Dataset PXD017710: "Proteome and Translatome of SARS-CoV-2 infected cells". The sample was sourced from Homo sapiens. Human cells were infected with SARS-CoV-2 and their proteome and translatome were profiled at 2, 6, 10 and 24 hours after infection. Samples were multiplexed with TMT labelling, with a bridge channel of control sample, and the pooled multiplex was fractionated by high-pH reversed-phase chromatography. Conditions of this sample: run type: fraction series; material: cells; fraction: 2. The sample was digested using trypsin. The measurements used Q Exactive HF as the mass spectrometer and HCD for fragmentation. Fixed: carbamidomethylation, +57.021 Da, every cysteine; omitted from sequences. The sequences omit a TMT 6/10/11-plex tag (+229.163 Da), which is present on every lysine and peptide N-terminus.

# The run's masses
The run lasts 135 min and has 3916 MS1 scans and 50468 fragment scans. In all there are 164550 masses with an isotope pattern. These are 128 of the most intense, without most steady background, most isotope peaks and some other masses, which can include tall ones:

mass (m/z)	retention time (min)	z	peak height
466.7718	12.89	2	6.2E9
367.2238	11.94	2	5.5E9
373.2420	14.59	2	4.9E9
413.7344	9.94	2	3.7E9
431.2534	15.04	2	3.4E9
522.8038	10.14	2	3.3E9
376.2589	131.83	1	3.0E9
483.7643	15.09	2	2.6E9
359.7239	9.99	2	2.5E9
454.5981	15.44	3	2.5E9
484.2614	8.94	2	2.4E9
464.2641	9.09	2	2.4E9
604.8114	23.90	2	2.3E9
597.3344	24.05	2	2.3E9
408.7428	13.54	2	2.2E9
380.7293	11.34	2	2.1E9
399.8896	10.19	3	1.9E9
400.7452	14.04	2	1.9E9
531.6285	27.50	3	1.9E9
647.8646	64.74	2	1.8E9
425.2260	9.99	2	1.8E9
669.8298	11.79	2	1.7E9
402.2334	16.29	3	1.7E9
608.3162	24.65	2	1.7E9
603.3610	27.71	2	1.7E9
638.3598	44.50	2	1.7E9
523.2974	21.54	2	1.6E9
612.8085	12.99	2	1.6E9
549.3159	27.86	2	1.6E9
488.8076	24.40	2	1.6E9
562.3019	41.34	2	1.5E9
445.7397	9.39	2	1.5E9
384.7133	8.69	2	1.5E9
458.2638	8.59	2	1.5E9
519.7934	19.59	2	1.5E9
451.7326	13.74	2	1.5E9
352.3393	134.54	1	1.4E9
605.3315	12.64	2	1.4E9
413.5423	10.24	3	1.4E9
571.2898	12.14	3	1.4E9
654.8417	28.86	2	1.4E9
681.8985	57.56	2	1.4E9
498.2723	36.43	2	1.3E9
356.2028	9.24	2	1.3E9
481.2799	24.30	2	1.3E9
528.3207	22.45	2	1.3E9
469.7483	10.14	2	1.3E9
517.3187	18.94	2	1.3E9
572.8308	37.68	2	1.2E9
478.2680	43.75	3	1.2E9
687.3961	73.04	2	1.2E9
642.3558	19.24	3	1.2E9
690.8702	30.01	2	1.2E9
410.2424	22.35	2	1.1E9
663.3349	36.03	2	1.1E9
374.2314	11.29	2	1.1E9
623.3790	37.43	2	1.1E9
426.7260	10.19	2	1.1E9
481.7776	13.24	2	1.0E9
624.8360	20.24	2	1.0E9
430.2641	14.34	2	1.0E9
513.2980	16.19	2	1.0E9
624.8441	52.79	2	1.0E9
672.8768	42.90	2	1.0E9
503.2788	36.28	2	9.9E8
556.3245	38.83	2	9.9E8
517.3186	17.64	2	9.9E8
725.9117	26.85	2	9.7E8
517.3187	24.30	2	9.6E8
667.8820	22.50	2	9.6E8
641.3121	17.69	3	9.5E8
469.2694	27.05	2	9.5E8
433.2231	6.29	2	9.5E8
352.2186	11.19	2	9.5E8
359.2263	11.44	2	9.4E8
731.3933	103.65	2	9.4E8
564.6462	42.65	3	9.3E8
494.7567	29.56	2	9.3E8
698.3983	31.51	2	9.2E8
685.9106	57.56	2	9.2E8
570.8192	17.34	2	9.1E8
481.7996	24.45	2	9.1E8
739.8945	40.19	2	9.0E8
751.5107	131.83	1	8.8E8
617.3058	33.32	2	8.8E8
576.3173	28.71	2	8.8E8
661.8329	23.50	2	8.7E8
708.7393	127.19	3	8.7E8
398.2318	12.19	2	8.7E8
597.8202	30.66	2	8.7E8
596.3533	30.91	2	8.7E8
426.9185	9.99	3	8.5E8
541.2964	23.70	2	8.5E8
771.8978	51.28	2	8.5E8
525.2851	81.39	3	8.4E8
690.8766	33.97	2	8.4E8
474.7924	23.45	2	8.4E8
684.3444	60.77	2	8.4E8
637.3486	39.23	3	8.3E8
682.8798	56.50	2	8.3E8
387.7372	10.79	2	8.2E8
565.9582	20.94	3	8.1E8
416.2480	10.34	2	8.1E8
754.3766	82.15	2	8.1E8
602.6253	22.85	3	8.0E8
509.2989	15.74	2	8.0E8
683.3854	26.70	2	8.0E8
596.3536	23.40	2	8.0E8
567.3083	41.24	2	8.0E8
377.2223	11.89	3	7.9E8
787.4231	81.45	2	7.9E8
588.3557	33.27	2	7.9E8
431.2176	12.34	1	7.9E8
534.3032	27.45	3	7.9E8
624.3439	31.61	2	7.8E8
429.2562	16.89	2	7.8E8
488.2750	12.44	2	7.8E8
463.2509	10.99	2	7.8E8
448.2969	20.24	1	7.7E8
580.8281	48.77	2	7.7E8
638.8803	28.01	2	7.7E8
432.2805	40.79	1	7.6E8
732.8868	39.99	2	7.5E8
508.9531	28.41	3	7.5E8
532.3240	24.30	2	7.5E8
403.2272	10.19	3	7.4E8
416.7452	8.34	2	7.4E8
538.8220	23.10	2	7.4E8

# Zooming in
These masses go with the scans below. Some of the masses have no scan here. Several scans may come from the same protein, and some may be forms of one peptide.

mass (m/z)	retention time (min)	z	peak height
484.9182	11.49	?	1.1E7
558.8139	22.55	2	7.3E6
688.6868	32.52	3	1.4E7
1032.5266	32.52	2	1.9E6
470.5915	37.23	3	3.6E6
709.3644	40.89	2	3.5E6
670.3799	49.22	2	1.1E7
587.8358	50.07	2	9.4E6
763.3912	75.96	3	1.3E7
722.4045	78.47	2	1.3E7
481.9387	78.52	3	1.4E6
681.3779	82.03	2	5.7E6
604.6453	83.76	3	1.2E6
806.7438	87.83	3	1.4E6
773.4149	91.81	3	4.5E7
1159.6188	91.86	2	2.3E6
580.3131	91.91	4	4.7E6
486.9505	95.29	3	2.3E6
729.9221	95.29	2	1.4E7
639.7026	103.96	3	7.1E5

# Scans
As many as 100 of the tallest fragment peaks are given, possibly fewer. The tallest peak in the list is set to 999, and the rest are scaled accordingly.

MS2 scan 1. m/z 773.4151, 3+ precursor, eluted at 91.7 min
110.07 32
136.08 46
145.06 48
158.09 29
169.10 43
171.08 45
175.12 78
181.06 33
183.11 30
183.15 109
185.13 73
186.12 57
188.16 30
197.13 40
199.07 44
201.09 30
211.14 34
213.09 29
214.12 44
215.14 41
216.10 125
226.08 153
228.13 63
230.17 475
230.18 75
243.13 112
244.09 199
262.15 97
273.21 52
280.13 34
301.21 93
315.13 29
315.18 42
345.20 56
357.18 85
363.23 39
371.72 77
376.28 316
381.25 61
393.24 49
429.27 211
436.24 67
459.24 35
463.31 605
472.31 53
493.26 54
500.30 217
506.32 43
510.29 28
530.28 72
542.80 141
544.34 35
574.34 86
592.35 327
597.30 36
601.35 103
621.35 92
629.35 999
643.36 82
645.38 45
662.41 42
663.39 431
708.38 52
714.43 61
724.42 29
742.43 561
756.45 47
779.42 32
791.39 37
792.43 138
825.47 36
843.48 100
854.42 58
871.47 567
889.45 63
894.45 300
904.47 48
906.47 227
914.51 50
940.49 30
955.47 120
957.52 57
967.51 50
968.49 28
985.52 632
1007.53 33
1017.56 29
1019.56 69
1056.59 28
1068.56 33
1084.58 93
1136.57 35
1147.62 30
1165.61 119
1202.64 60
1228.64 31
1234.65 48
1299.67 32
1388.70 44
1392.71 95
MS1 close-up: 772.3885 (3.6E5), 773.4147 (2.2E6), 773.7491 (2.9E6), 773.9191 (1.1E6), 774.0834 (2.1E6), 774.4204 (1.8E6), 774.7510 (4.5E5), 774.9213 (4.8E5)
Fragment assignments: 376.28 y1, 463.31 y2, 592.35 y3, 663.39 y4, 792.43 y5, 906.47 y6, 1019.56 y7, 1147.62 y9, 1234.65 y10, 301.21 b1, 429.27 b2, 500.30 b3, 629.35 b4, 742.43 b5, 871.47 b6, 985.52 b7, 1084.58 b8, 1228.64 b10, 1299.67 b11, 574.34 y3-H2O, 889.45 y6-NH3, 724.42 b5-H2O, 967.51 b7-H2O, 968.49 b7-NH3, 273.21 a1, 472.31 a3, 601.35 a4, 714.43 a5, 843.48 a6, 957.52 a7, 1056.59 a8, 145.06 int. SG, 185.13 int. AL, 186.12 int. NV-CO, 201.09 int. AE, 214.12 int. NV, 215.14 int. EL-CO, 216.10 int. SGA, 226.08 int. EN-H2O, 228.13 int. LN, 243.13 int. EL, 244.09 int. EN, 315.13 int. NEA, 357.18 int. LEN, 230.17 cleaved tag
Putative peptide: AQAELENVSGALNEAESK (confident)

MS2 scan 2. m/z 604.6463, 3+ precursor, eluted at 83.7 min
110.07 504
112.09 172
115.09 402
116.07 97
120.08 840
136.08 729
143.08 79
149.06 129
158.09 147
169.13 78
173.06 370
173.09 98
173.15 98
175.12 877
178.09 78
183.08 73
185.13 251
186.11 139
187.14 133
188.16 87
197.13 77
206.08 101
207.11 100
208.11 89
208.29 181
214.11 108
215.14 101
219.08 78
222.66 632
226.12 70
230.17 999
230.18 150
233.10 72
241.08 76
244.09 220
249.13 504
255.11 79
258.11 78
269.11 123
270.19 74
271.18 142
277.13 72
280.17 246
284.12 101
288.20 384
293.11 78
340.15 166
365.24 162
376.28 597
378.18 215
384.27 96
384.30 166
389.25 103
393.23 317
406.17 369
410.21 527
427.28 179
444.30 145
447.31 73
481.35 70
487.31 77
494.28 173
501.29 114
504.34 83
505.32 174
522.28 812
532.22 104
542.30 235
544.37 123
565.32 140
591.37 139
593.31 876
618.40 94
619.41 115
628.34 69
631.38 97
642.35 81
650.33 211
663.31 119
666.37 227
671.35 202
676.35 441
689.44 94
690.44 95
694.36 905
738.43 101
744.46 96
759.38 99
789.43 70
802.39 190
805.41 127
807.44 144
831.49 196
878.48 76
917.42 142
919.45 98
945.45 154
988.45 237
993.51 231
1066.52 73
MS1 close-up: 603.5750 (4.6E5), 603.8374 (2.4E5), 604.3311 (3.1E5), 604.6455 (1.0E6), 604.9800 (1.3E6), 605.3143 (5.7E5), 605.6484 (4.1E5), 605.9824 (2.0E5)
Fragment assignments: 175.12 y1, 288.20 y2, 444.30 y3, 222.66 y3^2, 280.17 y4^2, 410.21 y6^2, 393.23 b1, 522.28 b2, 593.31 b3, 694.36 b4, 807.44 b5, 878.48 b6, 993.51 b7, 158.09 y1-NH3, 270.19 y2-H2O, 271.18 y2-NH3, 427.28 y3-NH3, 542.30 y4-NH3, 671.35 y5-NH3, 802.39 y6-NH3, 917.42 y7-NH3, 988.45 y8-NH3, 676.35 b4-H2O, 789.43 b5-H2O, 365.24 a1, 494.28 a2, 565.32 a3, 666.37 a4, 173.09 int. AT, 185.13 int. IA, 187.14 int. TI-CO, 197.13 int. TI-H2O, 215.14 int. TI, 532.22 int. MEDR, 112.09 immonium R-NH3, 136.08 immonium Y, 230.17 cleaved tag
Putative peptide: YEATIADMEDRLR (confident)

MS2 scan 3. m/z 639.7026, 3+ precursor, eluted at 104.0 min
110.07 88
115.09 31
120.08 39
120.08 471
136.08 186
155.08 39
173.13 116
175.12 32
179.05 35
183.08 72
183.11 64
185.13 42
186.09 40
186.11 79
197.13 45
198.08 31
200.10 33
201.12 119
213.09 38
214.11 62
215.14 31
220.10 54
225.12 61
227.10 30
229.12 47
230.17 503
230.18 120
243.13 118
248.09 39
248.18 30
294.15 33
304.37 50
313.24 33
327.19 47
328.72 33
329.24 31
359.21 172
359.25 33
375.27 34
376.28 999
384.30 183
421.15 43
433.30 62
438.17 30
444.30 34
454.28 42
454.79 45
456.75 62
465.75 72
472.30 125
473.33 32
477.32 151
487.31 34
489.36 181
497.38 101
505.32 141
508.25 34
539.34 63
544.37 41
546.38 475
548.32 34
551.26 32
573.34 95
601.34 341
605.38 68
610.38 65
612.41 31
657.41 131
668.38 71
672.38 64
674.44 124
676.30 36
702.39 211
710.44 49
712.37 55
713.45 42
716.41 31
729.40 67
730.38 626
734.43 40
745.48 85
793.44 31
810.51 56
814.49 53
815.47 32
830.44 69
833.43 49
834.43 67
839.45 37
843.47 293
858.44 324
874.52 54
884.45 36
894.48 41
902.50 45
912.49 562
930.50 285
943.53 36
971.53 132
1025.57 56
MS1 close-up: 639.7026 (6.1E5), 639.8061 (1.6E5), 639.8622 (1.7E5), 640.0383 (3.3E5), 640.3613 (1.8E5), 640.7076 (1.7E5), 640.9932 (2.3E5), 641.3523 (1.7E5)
Fragment assignments: 376.28 y1, 489.36 y2, 546.38 y3, 674.44 y4, 745.48 y5, 874.52 y6, 359.21 b1, 472.30 b2, 601.34 b3, 730.38 b4, 843.47 b5, 930.50 b6, 359.25 y1-NH3, 657.41 y4-NH3, 454.28 b2-H2O, 712.37 b4-H2O, 912.49 b6-H2O, 1025.57 b7-H2O, 444.30 a2, 573.34 a3, 702.39 a4, 815.47 a5, 902.50 a6, 173.13 int. LS-CO, 183.11 int. LS-H2O, 186.09 int. QG, 200.10 int. AQ, 201.12 int. LS, 215.14 int. LE-CO, 225.12 int. LE-H2O, 243.13 int. LE, 230.17 cleaved tag
Putative peptide: ELEELSLEAQGIK (confident)

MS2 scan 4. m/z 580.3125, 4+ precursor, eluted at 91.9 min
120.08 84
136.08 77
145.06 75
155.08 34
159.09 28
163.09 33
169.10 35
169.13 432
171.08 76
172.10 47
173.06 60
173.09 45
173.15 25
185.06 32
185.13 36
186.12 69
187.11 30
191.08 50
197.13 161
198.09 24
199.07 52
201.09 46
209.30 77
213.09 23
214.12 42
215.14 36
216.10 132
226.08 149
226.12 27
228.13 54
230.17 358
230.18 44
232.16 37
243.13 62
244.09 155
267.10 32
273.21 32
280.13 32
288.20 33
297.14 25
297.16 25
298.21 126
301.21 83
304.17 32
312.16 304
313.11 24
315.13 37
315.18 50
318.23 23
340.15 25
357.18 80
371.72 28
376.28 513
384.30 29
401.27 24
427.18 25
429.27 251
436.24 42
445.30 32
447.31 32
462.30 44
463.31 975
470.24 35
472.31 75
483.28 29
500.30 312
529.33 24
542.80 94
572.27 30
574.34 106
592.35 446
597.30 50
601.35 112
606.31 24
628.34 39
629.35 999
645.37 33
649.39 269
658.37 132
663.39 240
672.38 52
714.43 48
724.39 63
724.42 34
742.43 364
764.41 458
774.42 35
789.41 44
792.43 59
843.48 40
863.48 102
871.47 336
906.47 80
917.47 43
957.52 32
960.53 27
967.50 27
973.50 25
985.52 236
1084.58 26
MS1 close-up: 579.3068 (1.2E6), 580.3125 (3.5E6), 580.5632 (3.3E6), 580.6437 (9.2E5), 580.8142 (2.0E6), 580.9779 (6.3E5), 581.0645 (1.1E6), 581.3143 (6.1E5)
The same neutral mass as scan 1, in a different charge state and at about the same time. The peaks in common include scan 1's b7, b8, y1, y2, y3, y4, y5 and y6.
Fragment assignments: 376.28 y1, 463.31 y2, 232.16 y2^2, 592.35 y3, 663.39 y4, 792.43 y5, 906.47 y6, 724.39 y12^2, 301.21 b1, 429.27 b2, 500.30 b3, 629.35 b4, 742.43 b5, 871.47 b6, 985.52 b7, 1084.58 b8, 445.30 y2-H2O, 574.34 y3-H2O, 645.37 y4-H2O, 774.42 y5-H2O, 483.28 b3-NH3, 724.42 b5-H2O, 967.50 b7-H2O, 273.21 a1, 401.27 a2, 472.31 a3, 601.35 a4, 714.43 a5, 843.48 a6, 957.52 a7, 145.06 int. SG, 169.10 int. VS-H2O, 173.09 int. AE-CO, 185.13 int. AL, 186.12 int. NV-CO, 187.11 int. VS, 198.09 int. SGA-H2O, 201.09 int. AE, 214.12 int. NV, 215.14 int. EL-CO, 216.10 int. SGA, 226.08 int. EN-H2O, 228.13 int. LN, 243.13 int. EL, 244.09 int. EN, 315.13 int. NEA, 357.18 int. LEN, 230.17 cleaved tag
Putative peptide: AQAELENVSGALNEAESK (confident)

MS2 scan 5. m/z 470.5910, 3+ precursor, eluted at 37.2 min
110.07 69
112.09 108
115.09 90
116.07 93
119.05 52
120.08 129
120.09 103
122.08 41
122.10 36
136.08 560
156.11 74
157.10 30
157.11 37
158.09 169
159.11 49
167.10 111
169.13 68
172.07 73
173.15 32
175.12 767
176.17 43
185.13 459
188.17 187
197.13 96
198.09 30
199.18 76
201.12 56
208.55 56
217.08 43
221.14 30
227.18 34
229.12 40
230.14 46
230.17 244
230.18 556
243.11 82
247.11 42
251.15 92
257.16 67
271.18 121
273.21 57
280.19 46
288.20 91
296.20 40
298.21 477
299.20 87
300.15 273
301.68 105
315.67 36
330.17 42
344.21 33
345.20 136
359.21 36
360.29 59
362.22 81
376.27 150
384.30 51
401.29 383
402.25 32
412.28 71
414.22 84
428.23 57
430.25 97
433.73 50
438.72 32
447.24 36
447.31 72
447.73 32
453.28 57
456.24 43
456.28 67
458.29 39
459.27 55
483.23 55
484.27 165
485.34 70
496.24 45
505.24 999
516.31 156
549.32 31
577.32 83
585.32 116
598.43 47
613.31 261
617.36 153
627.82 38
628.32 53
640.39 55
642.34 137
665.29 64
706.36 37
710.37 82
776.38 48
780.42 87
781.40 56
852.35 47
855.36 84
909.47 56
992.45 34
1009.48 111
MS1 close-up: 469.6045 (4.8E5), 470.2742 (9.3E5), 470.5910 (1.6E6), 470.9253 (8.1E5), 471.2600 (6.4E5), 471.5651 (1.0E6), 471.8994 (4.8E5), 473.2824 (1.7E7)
Fragment assignments: 175.12 y1, 288.20 y2, 401.29 y3, 516.31 y4, 617.36 y5, 780.42 y6, 909.47 y7, 345.20 b1, 251.15 b2^2, 315.67 b3^2, 447.73 b5^2, 1009.48 b6, 505.24 b6^2, 157.11 y1-H2O, 158.09 y1-NH3, 271.18 y2-NH3, 484.27 b2-NH3, 613.31 b3-NH3, 776.38 b4-NH3, 438.72 b5-H2O^2, 992.45 b6-NH3, 496.24 b6-H2O^2, 199.18 int. II-CO, 201.12 int. DI-CO, 217.08 int. TD, 227.18 int. II, 229.12 int. DI, 330.17 int. TDI, 112.09 immonium R-NH3, 136.08 immonium Y, 230.17 cleaved tag
Putative peptide: DREYTDIIR (confident)

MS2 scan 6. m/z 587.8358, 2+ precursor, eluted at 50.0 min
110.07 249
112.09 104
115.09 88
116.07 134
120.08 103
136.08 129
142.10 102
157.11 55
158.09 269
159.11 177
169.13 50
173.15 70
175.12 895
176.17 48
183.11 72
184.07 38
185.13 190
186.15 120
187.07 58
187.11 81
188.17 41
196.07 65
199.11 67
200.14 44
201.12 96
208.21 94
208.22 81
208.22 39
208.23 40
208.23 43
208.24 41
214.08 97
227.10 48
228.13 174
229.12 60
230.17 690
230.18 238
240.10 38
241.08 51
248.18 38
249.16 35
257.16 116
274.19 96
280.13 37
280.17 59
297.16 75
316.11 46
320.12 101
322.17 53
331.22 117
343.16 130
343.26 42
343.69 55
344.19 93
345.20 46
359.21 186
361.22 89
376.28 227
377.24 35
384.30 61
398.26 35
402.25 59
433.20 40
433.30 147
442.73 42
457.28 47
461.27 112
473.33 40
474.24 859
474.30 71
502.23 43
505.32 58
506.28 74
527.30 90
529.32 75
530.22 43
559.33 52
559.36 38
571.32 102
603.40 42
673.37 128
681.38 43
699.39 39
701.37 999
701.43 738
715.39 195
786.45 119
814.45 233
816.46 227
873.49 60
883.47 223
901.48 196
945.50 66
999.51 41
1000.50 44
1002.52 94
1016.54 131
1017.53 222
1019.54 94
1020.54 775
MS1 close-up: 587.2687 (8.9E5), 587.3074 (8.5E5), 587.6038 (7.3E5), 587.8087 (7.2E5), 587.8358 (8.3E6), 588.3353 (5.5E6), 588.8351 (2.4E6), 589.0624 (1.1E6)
Fragment assignments: 175.12 y1, 274.19 y2, 361.22 y3, 474.30 y4, 701.43 y6, 816.46 y7, 359.21 b1, 474.24 b2, 701.37 b4, 814.45 b5, 901.48 b6, 157.11 y1-H2O, 158.09 y1-NH3, 257.16 y2-NH3, 344.19 y3-NH3, 457.28 y4-NH3, 571.32 y5-NH3, 883.47 b6-H2O, 331.22 a1, 559.33 a3, 673.37 a4, 786.45 a5, 873.49 a6, 159.11 int. SV-CO, 183.11 int. LS-H2O, 187.11 int. SV, 200.14 int. IN-CO, 201.12 int. LS, 228.13 int. IN, 229.12 int. DI, 343.16 int. DIN, 112.09 immonium R-NH3, 230.17 cleaved tag
Putative peptide: EDINLSVR (confident)

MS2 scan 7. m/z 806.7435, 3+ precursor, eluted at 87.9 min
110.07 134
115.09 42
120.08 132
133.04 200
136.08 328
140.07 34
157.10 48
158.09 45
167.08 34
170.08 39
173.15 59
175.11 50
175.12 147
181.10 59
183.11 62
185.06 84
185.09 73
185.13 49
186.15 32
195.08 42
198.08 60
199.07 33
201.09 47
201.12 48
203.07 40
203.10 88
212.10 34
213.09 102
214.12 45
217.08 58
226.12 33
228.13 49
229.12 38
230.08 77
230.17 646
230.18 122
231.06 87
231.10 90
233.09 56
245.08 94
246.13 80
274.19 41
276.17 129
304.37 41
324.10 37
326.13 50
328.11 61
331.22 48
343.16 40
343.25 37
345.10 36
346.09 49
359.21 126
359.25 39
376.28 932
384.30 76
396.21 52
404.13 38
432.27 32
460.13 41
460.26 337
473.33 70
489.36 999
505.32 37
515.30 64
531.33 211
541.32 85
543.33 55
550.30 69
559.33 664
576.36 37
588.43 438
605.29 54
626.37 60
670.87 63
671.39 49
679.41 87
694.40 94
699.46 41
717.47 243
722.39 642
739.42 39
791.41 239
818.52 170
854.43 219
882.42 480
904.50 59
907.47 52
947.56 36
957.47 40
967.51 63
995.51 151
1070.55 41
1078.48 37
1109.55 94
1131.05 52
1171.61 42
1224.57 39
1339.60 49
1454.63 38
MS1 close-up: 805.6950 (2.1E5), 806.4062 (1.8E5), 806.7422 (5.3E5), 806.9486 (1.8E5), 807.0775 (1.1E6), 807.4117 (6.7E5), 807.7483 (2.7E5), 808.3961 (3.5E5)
Fragment assignments: 175.12 y1, 276.17 y2, 605.29 y5, 1078.48 y9, 343.25 b1, 543.33 b3, 671.39 b4, 670.87 b10^2, 907.47 b14^2, 158.09 y1-NH3, 133.04 immonium C(cam), 230.17 cleaved tag
Putative peptide: LAEQLRAEAELCAEAEETR (fairly confident)

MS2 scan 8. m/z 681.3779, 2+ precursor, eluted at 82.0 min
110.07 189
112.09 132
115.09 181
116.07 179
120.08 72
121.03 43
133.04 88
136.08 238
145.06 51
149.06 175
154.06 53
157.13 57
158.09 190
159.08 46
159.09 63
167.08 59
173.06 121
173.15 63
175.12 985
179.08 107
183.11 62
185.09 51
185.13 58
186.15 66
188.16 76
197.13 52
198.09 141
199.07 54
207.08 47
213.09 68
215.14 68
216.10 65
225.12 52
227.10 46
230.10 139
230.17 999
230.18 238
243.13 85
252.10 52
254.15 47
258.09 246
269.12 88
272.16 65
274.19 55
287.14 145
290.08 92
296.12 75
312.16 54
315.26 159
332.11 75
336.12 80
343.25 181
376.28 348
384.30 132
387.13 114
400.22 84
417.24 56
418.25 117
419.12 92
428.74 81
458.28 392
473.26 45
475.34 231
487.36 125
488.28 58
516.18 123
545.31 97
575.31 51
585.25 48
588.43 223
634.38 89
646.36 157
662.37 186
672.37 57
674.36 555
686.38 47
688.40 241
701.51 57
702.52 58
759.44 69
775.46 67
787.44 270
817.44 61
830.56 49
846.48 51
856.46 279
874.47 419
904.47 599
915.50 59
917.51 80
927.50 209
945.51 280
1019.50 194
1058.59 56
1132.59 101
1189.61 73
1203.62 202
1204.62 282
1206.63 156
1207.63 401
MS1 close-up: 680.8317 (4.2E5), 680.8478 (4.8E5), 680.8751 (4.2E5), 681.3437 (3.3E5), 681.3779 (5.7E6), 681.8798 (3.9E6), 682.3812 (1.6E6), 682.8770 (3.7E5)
Fragment assignments: 175.12 y1, 417.24 y3, 488.28 y4, 575.31 y5, 688.40 y6, 817.44 y7, 904.47 y8, 1019.50 y9, 343.25 b1, 458.28 b2, 545.31 b3, 674.36 b4, 787.44 b5, 874.47 b6, 945.51 b7, 1058.59 b8, 158.09 y1-NH3, 287.14 y2-NH3, 400.22 y3-NH3, 856.46 b6-H2O, 927.50 b7-H2O, 315.26 a1, 646.36 a4, 759.44 a5, 846.48 a6, 917.51 a7, 672.37 precursor-H2O^2, 254.15 int. LSA-H2O, 272.16 int. LSA, 332.11 int. DSE, 112.09 immonium R-NH3, 230.17 cleaved tag
Putative peptide: LDSELSALER (confident)

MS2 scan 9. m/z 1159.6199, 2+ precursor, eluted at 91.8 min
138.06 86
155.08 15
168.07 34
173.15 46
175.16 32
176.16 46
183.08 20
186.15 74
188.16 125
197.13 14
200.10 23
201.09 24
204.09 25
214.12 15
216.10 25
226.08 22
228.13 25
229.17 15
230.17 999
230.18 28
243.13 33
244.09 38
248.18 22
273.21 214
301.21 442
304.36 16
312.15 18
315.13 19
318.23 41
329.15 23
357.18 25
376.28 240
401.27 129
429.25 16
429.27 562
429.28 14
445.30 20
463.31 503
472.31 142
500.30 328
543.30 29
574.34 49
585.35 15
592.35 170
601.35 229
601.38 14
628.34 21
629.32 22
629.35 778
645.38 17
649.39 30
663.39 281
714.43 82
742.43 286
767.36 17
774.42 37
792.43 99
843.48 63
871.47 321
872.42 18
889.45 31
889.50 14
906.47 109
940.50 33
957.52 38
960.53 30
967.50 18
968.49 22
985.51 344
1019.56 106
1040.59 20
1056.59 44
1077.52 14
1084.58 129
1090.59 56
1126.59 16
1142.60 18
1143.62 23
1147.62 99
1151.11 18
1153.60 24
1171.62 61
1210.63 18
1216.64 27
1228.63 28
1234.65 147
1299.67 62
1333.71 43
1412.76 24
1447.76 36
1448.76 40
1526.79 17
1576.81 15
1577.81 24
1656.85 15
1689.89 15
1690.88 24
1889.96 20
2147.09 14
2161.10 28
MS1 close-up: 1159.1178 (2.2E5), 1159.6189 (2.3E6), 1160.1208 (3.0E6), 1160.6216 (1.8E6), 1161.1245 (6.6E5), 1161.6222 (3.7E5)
The same neutral mass as scan 1, in a different charge state and at about the same time. Shared peaks include scan 1's y2, y3, y4, y5, y6, y7, y9 and y10.
Fragment assignments: 376.28 y1, 463.31 y2, 592.35 y3, 663.39 y4, 792.43 y5, 906.47 y6, 1019.56 y7, 1090.59 y8, 1147.62 y9, 1234.65 y10, 1333.71 y11, 1447.76 y12, 1576.81 y13, 1689.89 y14, 1889.96 y16, 301.21 b1, 429.27 b2, 500.30 b3, 629.35 b4, 742.43 b5, 871.47 b6, 985.51 b7, 1084.58 b8, 1171.62 b9, 1228.63 b10, 1299.67 b11, 1412.76 b12, 1526.79 b13, 445.30 y2-H2O, 574.34 y3-H2O, 645.38 y4-H2O, 774.42 y5-H2O, 889.45 y6-NH3, 1216.64 y10-H2O, 967.50 b7-H2O, 968.49 b7-NH3, 1153.60 b9-H2O, 1210.63 b10-H2O, 273.21 a1, 401.27 a2, 472.31 a3, 601.35 a4, 714.43 a5, 843.48 a6, 957.52 a7, 1056.59 a8, 1143.62 a9, 1151.11 precursor-NH3^2, 183.08 int. AE-H2O, 200.10 int. QA, 201.09 int. AE, 214.12 int. NV, 216.10 int. SGA, 226.08 int. EN-H2O, 228.13 int. LN, 243.13 int. EL, 244.09 int. EN, 315.13 int. NEA, 329.15 int. QAE, 357.18 int. LEN, 230.17 cleaved tag, 1448.76 y12 iso1, 1577.81 y13 iso1, 1690.88 y14 iso1
Putative peptide: AQAELENVSGALNEAESK (confident)

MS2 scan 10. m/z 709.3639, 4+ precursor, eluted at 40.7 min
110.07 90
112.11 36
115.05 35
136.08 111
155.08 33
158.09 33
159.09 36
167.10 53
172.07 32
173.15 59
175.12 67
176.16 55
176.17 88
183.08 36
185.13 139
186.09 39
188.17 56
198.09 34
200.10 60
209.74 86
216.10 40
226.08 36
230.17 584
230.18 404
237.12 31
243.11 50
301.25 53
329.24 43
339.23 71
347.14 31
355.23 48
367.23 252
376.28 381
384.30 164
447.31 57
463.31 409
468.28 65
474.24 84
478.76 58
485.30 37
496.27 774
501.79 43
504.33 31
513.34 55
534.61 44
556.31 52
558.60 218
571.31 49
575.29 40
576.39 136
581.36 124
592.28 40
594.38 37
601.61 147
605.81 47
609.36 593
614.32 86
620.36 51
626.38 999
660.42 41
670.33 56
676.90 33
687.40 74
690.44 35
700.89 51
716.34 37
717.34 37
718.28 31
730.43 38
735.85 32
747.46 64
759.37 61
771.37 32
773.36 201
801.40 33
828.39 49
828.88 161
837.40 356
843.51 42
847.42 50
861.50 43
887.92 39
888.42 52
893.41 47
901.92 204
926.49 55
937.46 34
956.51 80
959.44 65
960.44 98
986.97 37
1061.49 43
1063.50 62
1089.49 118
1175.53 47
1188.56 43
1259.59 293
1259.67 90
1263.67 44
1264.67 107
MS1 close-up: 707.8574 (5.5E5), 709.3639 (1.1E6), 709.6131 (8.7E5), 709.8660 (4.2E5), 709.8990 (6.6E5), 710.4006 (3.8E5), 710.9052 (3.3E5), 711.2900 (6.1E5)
Fragment assignments: 376.28 y1, 463.31 y2, 576.39 y3, 690.44 y4, 747.46 y5, 861.50 y6, 956.51 b6, 478.76 b6^2, 614.32 b8^2, 837.40 b12^2, 558.60 b12^3, 901.92 b13^2, 601.61 b13^3, 986.97 b15^2, 730.43 y5-NH3, 605.81 b8-NH3^2, 670.33 b9-NH3^2, 735.85 b10-NH3^2, 771.37 b11-NH3^2, 828.39 b12-H2O^2, 828.88 b12-NH3^2, 893.41 b13-NH3^2, 1063.50 b17-H2O^2, 243.11 int. ANG, 230.17 cleaved tag
Putative peptide: RQAQQDRDEMADEVANGNLSK picked at isotope +1 (confident)

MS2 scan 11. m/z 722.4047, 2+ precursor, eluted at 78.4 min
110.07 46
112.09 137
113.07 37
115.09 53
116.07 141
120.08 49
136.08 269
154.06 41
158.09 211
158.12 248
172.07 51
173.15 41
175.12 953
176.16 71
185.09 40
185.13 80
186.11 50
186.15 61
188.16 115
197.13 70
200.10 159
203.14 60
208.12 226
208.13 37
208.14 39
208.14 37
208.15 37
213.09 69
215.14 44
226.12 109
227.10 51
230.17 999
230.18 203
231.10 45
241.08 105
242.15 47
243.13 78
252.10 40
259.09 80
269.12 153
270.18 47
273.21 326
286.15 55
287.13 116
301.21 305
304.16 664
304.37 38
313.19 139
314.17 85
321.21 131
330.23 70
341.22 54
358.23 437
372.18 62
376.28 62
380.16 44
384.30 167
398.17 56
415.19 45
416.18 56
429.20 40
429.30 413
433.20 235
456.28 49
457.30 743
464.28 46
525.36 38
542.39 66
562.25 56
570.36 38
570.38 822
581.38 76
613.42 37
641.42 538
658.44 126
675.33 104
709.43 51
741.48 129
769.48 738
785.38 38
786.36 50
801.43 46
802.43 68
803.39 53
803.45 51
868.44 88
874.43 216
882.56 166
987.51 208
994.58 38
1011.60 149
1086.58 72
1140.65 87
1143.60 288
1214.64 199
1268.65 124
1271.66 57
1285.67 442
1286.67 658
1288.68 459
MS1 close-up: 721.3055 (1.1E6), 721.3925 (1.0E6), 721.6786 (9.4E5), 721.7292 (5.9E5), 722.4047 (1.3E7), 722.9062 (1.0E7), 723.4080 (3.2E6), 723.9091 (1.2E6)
Fragment assignments: 175.12 y1, 304.16 y2, 433.20 y3, 562.25 y4, 675.33 y5, 803.39 y6, 874.43 y7, 987.51 y8, 1086.58 y9, 1143.60 y10, 301.21 b1, 358.23 b2, 457.30 b3, 570.38 b4, 641.42 b5, 769.48 b6, 882.56 b7, 1011.60 b8, 1140.65 b9, 158.09 y1-NH3, 286.15 y2-H2O, 287.13 y2-NH3, 415.19 y3-H2O, 416.18 y3-NH3, 785.38 y6-H2O, 786.36 y6-NH3, 994.58 b8-NH3, 273.21 a1, 330.23 a2, 429.30 a3, 542.39 a4, 613.42 a5, 741.48 a6, 185.13 int. LA, 200.10 int. AQ, 215.14 int. LE-CO, 231.10 int. EE-CO, 241.08 int. EE-H2O, 242.15 int. QL, 243.13 int. LE, 259.09 int. EE, 270.18 int. GVL, 313.19 int. LAQ, 341.22 int. GVLA, 372.18 int. LEE, 112.09 immonium R-NH3, 230.17 cleaved tag
Putative peptide: AGVLAQLEEER (confident)

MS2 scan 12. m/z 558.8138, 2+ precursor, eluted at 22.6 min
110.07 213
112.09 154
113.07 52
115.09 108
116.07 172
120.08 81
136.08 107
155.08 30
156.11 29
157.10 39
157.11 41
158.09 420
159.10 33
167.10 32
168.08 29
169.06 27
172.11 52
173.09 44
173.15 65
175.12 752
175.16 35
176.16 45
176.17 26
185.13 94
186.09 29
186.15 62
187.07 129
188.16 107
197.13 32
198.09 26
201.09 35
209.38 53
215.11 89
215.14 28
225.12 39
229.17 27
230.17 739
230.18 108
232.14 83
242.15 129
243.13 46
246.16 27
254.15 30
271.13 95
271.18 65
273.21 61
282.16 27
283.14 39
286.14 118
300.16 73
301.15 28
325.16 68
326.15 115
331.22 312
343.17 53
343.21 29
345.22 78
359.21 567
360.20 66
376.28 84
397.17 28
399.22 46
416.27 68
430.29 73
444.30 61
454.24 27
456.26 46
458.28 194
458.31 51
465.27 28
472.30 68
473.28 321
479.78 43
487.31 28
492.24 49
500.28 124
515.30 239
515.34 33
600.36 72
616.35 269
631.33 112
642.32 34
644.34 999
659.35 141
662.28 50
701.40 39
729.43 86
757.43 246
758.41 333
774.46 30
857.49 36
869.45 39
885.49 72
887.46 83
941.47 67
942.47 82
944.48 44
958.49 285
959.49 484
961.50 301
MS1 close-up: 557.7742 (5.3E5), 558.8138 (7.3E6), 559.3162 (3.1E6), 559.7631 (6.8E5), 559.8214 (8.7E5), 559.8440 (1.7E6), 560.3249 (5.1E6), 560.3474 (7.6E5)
Fragment assignments: 175.12 y1, 232.14 y2, 360.20 y3, 473.28 y4, 659.35 y6, 758.41 y7, 359.21 b1, 458.28 b2, 515.30 b3, 644.34 b4, 757.43 b5, 885.49 b6, 157.11 y1-H2O, 158.09 y1-NH3, 215.11 y2-NH3, 343.17 y3-NH3, 456.26 y4-NH3, 642.32 y6-NH3, 331.22 a1, 430.29 a2, 487.31 a3, 616.35 a4, 729.43 a5, 857.49 a6, 157.10 int. VG, 169.06 int. GE-H2O, 186.09 int. QG, 187.07 int. GE, 215.14 int. EL-CO, 225.12 int. EL-H2O, 242.15 int. LQ, 243.13 int. EL, 286.14 int. VGE, 300.16 int. GEL, 399.22 int. VGEL, 112.09 immonium R-NH3, 230.17 cleaved tag
Putative peptide: EVGELQGR (confident)

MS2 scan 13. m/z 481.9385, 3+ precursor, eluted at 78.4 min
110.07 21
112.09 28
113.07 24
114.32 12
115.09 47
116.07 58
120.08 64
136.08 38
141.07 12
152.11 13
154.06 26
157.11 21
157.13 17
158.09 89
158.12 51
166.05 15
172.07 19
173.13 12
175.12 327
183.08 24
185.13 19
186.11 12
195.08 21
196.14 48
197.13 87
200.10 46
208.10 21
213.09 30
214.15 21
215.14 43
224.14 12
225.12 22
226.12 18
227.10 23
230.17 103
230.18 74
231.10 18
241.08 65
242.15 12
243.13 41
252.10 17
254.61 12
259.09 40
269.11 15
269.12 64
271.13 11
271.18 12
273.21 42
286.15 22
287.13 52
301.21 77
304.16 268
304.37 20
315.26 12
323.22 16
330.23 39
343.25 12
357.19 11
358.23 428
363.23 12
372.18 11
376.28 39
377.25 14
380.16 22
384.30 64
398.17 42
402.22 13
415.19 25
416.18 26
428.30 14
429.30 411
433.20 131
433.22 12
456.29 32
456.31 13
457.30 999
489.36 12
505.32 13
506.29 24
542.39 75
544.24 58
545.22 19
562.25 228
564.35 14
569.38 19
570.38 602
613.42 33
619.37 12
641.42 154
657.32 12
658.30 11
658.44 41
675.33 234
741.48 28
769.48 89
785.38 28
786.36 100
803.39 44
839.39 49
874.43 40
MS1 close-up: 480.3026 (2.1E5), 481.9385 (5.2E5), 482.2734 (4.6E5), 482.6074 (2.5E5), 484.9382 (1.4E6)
The same neutral mass as scan 11, at another charge and at about the same time. Shared peaks include that scan's b6, y1, y2, y3, y4, y5, y6 and y7.
Fragment assignments: 175.12 y1, 304.16 y2, 433.20 y3, 562.25 y4, 675.33 y5, 803.39 y6, 874.43 y7, 301.21 b1, 358.23 b2, 457.30 b3, 570.38 b4, 641.42 b5, 769.48 b6, 157.11 y1-H2O, 158.09 y1-NH3, 286.15 y2-H2O, 287.13 y2-NH3, 415.19 y3-H2O, 416.18 y3-NH3, 544.24 y4-H2O, 545.22 y4-NH3, 657.32 y5-H2O, 658.30 y5-NH3, 785.38 y6-H2O, 786.36 y6-NH3, 273.21 a1, 330.23 a2, 429.30 a3, 542.39 a4, 613.42 a5, 741.48 a6, 157.13 int. LA-CO, 185.13 int. LA, 200.10 int. AQ, 214.15 int. QL-CO, 215.14 int. LE-CO, 225.12 int. LE-H2O, 231.10 int. EE-CO, 241.08 int. EE-H2O, 242.15 int. QL, 243.13 int. LE, 259.09 int. EE, 372.18 int. LEE, 112.09 immonium R-NH3, 230.17 cleaved tag
Putative peptide: AGVLAQLEEER (confident)

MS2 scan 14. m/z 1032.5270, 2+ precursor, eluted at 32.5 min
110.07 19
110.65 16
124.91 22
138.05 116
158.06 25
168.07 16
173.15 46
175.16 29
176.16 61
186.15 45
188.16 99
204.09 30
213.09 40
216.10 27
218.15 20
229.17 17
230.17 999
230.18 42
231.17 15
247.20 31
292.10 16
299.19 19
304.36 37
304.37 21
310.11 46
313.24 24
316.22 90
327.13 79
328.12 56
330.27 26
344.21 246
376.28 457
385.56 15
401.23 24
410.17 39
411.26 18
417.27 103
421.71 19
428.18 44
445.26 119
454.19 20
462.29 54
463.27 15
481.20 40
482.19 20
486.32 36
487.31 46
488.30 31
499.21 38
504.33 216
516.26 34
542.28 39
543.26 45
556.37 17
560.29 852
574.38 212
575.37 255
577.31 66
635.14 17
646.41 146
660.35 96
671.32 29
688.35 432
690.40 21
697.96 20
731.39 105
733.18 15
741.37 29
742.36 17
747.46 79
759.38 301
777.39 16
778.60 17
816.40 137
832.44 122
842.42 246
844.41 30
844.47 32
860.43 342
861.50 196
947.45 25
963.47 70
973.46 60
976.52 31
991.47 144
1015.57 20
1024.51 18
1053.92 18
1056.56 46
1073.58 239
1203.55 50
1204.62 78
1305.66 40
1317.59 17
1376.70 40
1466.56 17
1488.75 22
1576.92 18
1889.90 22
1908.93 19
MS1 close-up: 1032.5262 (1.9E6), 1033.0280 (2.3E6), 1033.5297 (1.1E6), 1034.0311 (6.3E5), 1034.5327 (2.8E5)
Fragment assignments: 376.28 y1, 504.33 y2, 575.37 y3, 646.41 y4, 747.46 y5, 861.50 y6, 976.52 y7, 1073.58 y8, 1204.62 y9, 1305.66 y10, 1376.70 y11, 344.21 b1, 445.26 b2, 560.29 b3, 688.35 b4, 759.38 b5, 860.43 b6, 991.47 b7, 1203.55 b9, 1317.59 b10, 486.32 y2-H2O, 487.31 y2-NH3, 844.47 y6-NH3, 1056.56 y8-NH3, 542.28 b3-H2O, 543.26 b3-NH3, 671.32 b4-NH3, 741.37 b5-H2O, 742.36 b5-NH3, 842.42 b6-H2O, 973.46 b7-H2O, 316.22 a1, 417.27 a2, 660.35 a4, 731.39 a5, 832.44 a6, 963.47 a7, 213.09 int. PD, 216.10 int. NT, 327.13 int. PDN, 428.18 int. PDNT, 499.21 int. PDNTA, 230.17 cleaved tag
Putative peptide: NTDQATMPDNTAAQK (confident)

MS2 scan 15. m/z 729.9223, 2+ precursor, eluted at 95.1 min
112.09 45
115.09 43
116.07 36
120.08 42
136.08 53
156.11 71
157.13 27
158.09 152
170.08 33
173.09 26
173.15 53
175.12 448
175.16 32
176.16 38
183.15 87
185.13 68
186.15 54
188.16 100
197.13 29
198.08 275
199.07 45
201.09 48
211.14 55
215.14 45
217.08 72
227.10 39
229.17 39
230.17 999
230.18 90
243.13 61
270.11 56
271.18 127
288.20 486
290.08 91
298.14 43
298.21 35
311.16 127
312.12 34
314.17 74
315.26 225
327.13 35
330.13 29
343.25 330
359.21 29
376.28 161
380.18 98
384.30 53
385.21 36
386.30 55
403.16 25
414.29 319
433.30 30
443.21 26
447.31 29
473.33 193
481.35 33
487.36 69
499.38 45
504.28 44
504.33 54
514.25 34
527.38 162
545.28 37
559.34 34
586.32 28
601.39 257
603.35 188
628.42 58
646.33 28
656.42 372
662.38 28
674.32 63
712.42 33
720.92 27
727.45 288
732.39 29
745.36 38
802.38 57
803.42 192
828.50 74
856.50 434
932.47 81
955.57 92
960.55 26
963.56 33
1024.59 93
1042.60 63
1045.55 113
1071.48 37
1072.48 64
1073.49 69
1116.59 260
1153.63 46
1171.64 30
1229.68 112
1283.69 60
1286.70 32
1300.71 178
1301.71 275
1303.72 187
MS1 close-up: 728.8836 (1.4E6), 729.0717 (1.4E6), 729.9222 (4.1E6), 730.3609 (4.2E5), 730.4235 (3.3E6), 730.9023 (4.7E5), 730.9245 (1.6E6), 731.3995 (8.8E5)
Fragment assignments: 175.12 y1, 288.20 y2, 504.28 y4, 603.35 y5, 732.39 y6, 803.42 y7, 932.47 y8, 1045.55 y9, 1116.59 y10, 343.25 b1, 414.29 b2, 527.38 b3, 656.42 b4, 727.45 b5, 856.50 b6, 955.57 b7, 1042.60 b8, 1171.64 b9, 158.09 y1-NH3, 271.18 y2-NH3, 586.32 y5-NH3, 1024.59 b8-H2O, 1153.63 b9-H2O, 315.26 a1, 386.30 a2, 499.38 a3, 628.42 a4, 828.50 a6, 720.92 precursor-H2O^2, 157.13 int. AL-CO, 173.09 int. EA-CO, 185.13 int. AL, 199.07 int. SE-H2O, 201.09 int. EA, 215.14 int. LE-CO, 217.08 int. SE, 243.13 int. LE, 312.12 int. EAE-H2O, 314.17 int. ALE, 330.13 int. EAE, 385.21 int. ALEA, 443.21 int. LEAE, 112.09 immonium R-NH3, 230.17 cleaved tag
Putative peptide: LALEAEVSELR (confident)

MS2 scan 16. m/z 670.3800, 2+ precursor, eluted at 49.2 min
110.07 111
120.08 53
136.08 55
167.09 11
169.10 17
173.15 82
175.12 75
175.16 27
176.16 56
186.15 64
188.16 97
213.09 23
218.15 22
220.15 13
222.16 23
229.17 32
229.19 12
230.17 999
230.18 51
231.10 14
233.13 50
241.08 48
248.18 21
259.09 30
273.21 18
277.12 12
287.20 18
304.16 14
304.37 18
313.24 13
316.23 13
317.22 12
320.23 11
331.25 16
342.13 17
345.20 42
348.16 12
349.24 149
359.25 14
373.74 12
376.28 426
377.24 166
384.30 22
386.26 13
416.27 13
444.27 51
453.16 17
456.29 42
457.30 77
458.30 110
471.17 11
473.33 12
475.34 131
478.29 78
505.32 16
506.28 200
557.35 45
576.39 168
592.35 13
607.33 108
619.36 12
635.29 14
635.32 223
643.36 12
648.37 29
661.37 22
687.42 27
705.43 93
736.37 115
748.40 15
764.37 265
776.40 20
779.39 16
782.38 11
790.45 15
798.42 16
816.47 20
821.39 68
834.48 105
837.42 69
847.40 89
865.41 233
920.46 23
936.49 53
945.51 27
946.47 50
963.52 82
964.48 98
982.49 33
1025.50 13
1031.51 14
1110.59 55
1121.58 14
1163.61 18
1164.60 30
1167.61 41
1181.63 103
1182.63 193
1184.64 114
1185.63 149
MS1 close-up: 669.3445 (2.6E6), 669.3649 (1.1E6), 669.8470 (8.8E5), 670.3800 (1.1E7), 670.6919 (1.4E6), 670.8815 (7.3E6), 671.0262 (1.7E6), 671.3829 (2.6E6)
Fragment assignments: 376.28 y1, 475.34 y2, 576.39 y3, 705.43 y4, 834.48 y5, 963.52 y6, 377.24 b1, 506.28 b2, 635.32 b3, 764.37 b4, 865.41 b5, 964.48 b6, 359.25 y1-NH3, 687.42 y4-H2O, 816.47 y5-H2O, 945.51 y6-H2O, 847.40 b5-H2O, 946.47 b6-H2O, 349.24 a1, 478.29 a2, 607.33 a3, 736.37 a4, 837.42 a5, 936.49 a6, 661.37 precursor-H2O^2, 213.09 int. ET-H2O, 231.10 int. ET, 241.08 int. EE-H2O, 259.09 int. EE, 120.08 immonium F, 230.17 cleaved tag
Putative peptide: FEEETVK (confident)

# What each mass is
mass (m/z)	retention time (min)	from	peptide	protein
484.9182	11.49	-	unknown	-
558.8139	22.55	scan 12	EVGELQGR	MYH14
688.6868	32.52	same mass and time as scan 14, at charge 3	NTDQATMPDNTAAQK	MYH14
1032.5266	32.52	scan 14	NTDQATMPDNTAAQK	MYH14
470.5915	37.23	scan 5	DREYTDIIR	CDC34
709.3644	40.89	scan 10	RQAQQDRDEMADEVANGNLSK picked at isotope +1	MYH14
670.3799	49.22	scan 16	FEEETVK	EIF5B
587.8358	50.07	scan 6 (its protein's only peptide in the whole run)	EDINLSVR	TRIP13 (rests on one peptide)
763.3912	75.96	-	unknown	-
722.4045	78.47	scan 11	AGVLAQLEEER	MYH14
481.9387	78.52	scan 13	AGVLAQLEEER	MYH14
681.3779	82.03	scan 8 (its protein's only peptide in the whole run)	LDSELSALER	RB1CC1 (rests on one peptide)
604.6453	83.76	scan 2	YEATIADMEDRLR	MYH14
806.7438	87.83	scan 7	LAEQLRAEAELCAEAEETR	MYH14
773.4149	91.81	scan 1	AQAELENVSGALNEAESK	MYH14
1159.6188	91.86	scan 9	AQAELENVSGALNEAESK	MYH14
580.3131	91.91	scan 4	AQAELENVSGALNEAESK	MYH14
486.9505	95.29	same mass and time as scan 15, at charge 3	LALEAEVSELR	MYH14
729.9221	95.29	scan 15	LALEAEVSELR	MYH14
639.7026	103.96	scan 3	ELEELSLEAQGIK	EIF5B

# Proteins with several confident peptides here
- Scans 1, 2, 4, 7, 9, 10, 11, 12, 13, 14 and 15: 8 peptides of Myosin-14 (MYH14, Q7Z406). These scans cover residues 385-399, 789-799, 891-898, 909-927, 1049-1061, 1244-1254, 1302-1319 and 1721-1741 of its 1995 residues.
- Scans 3 and 16: 2 peptides of Eukaryotic translation initiation factor 5B (EIF5B, O60841). These scans cover residues 61-73 and 276-282 of its 1220 residues.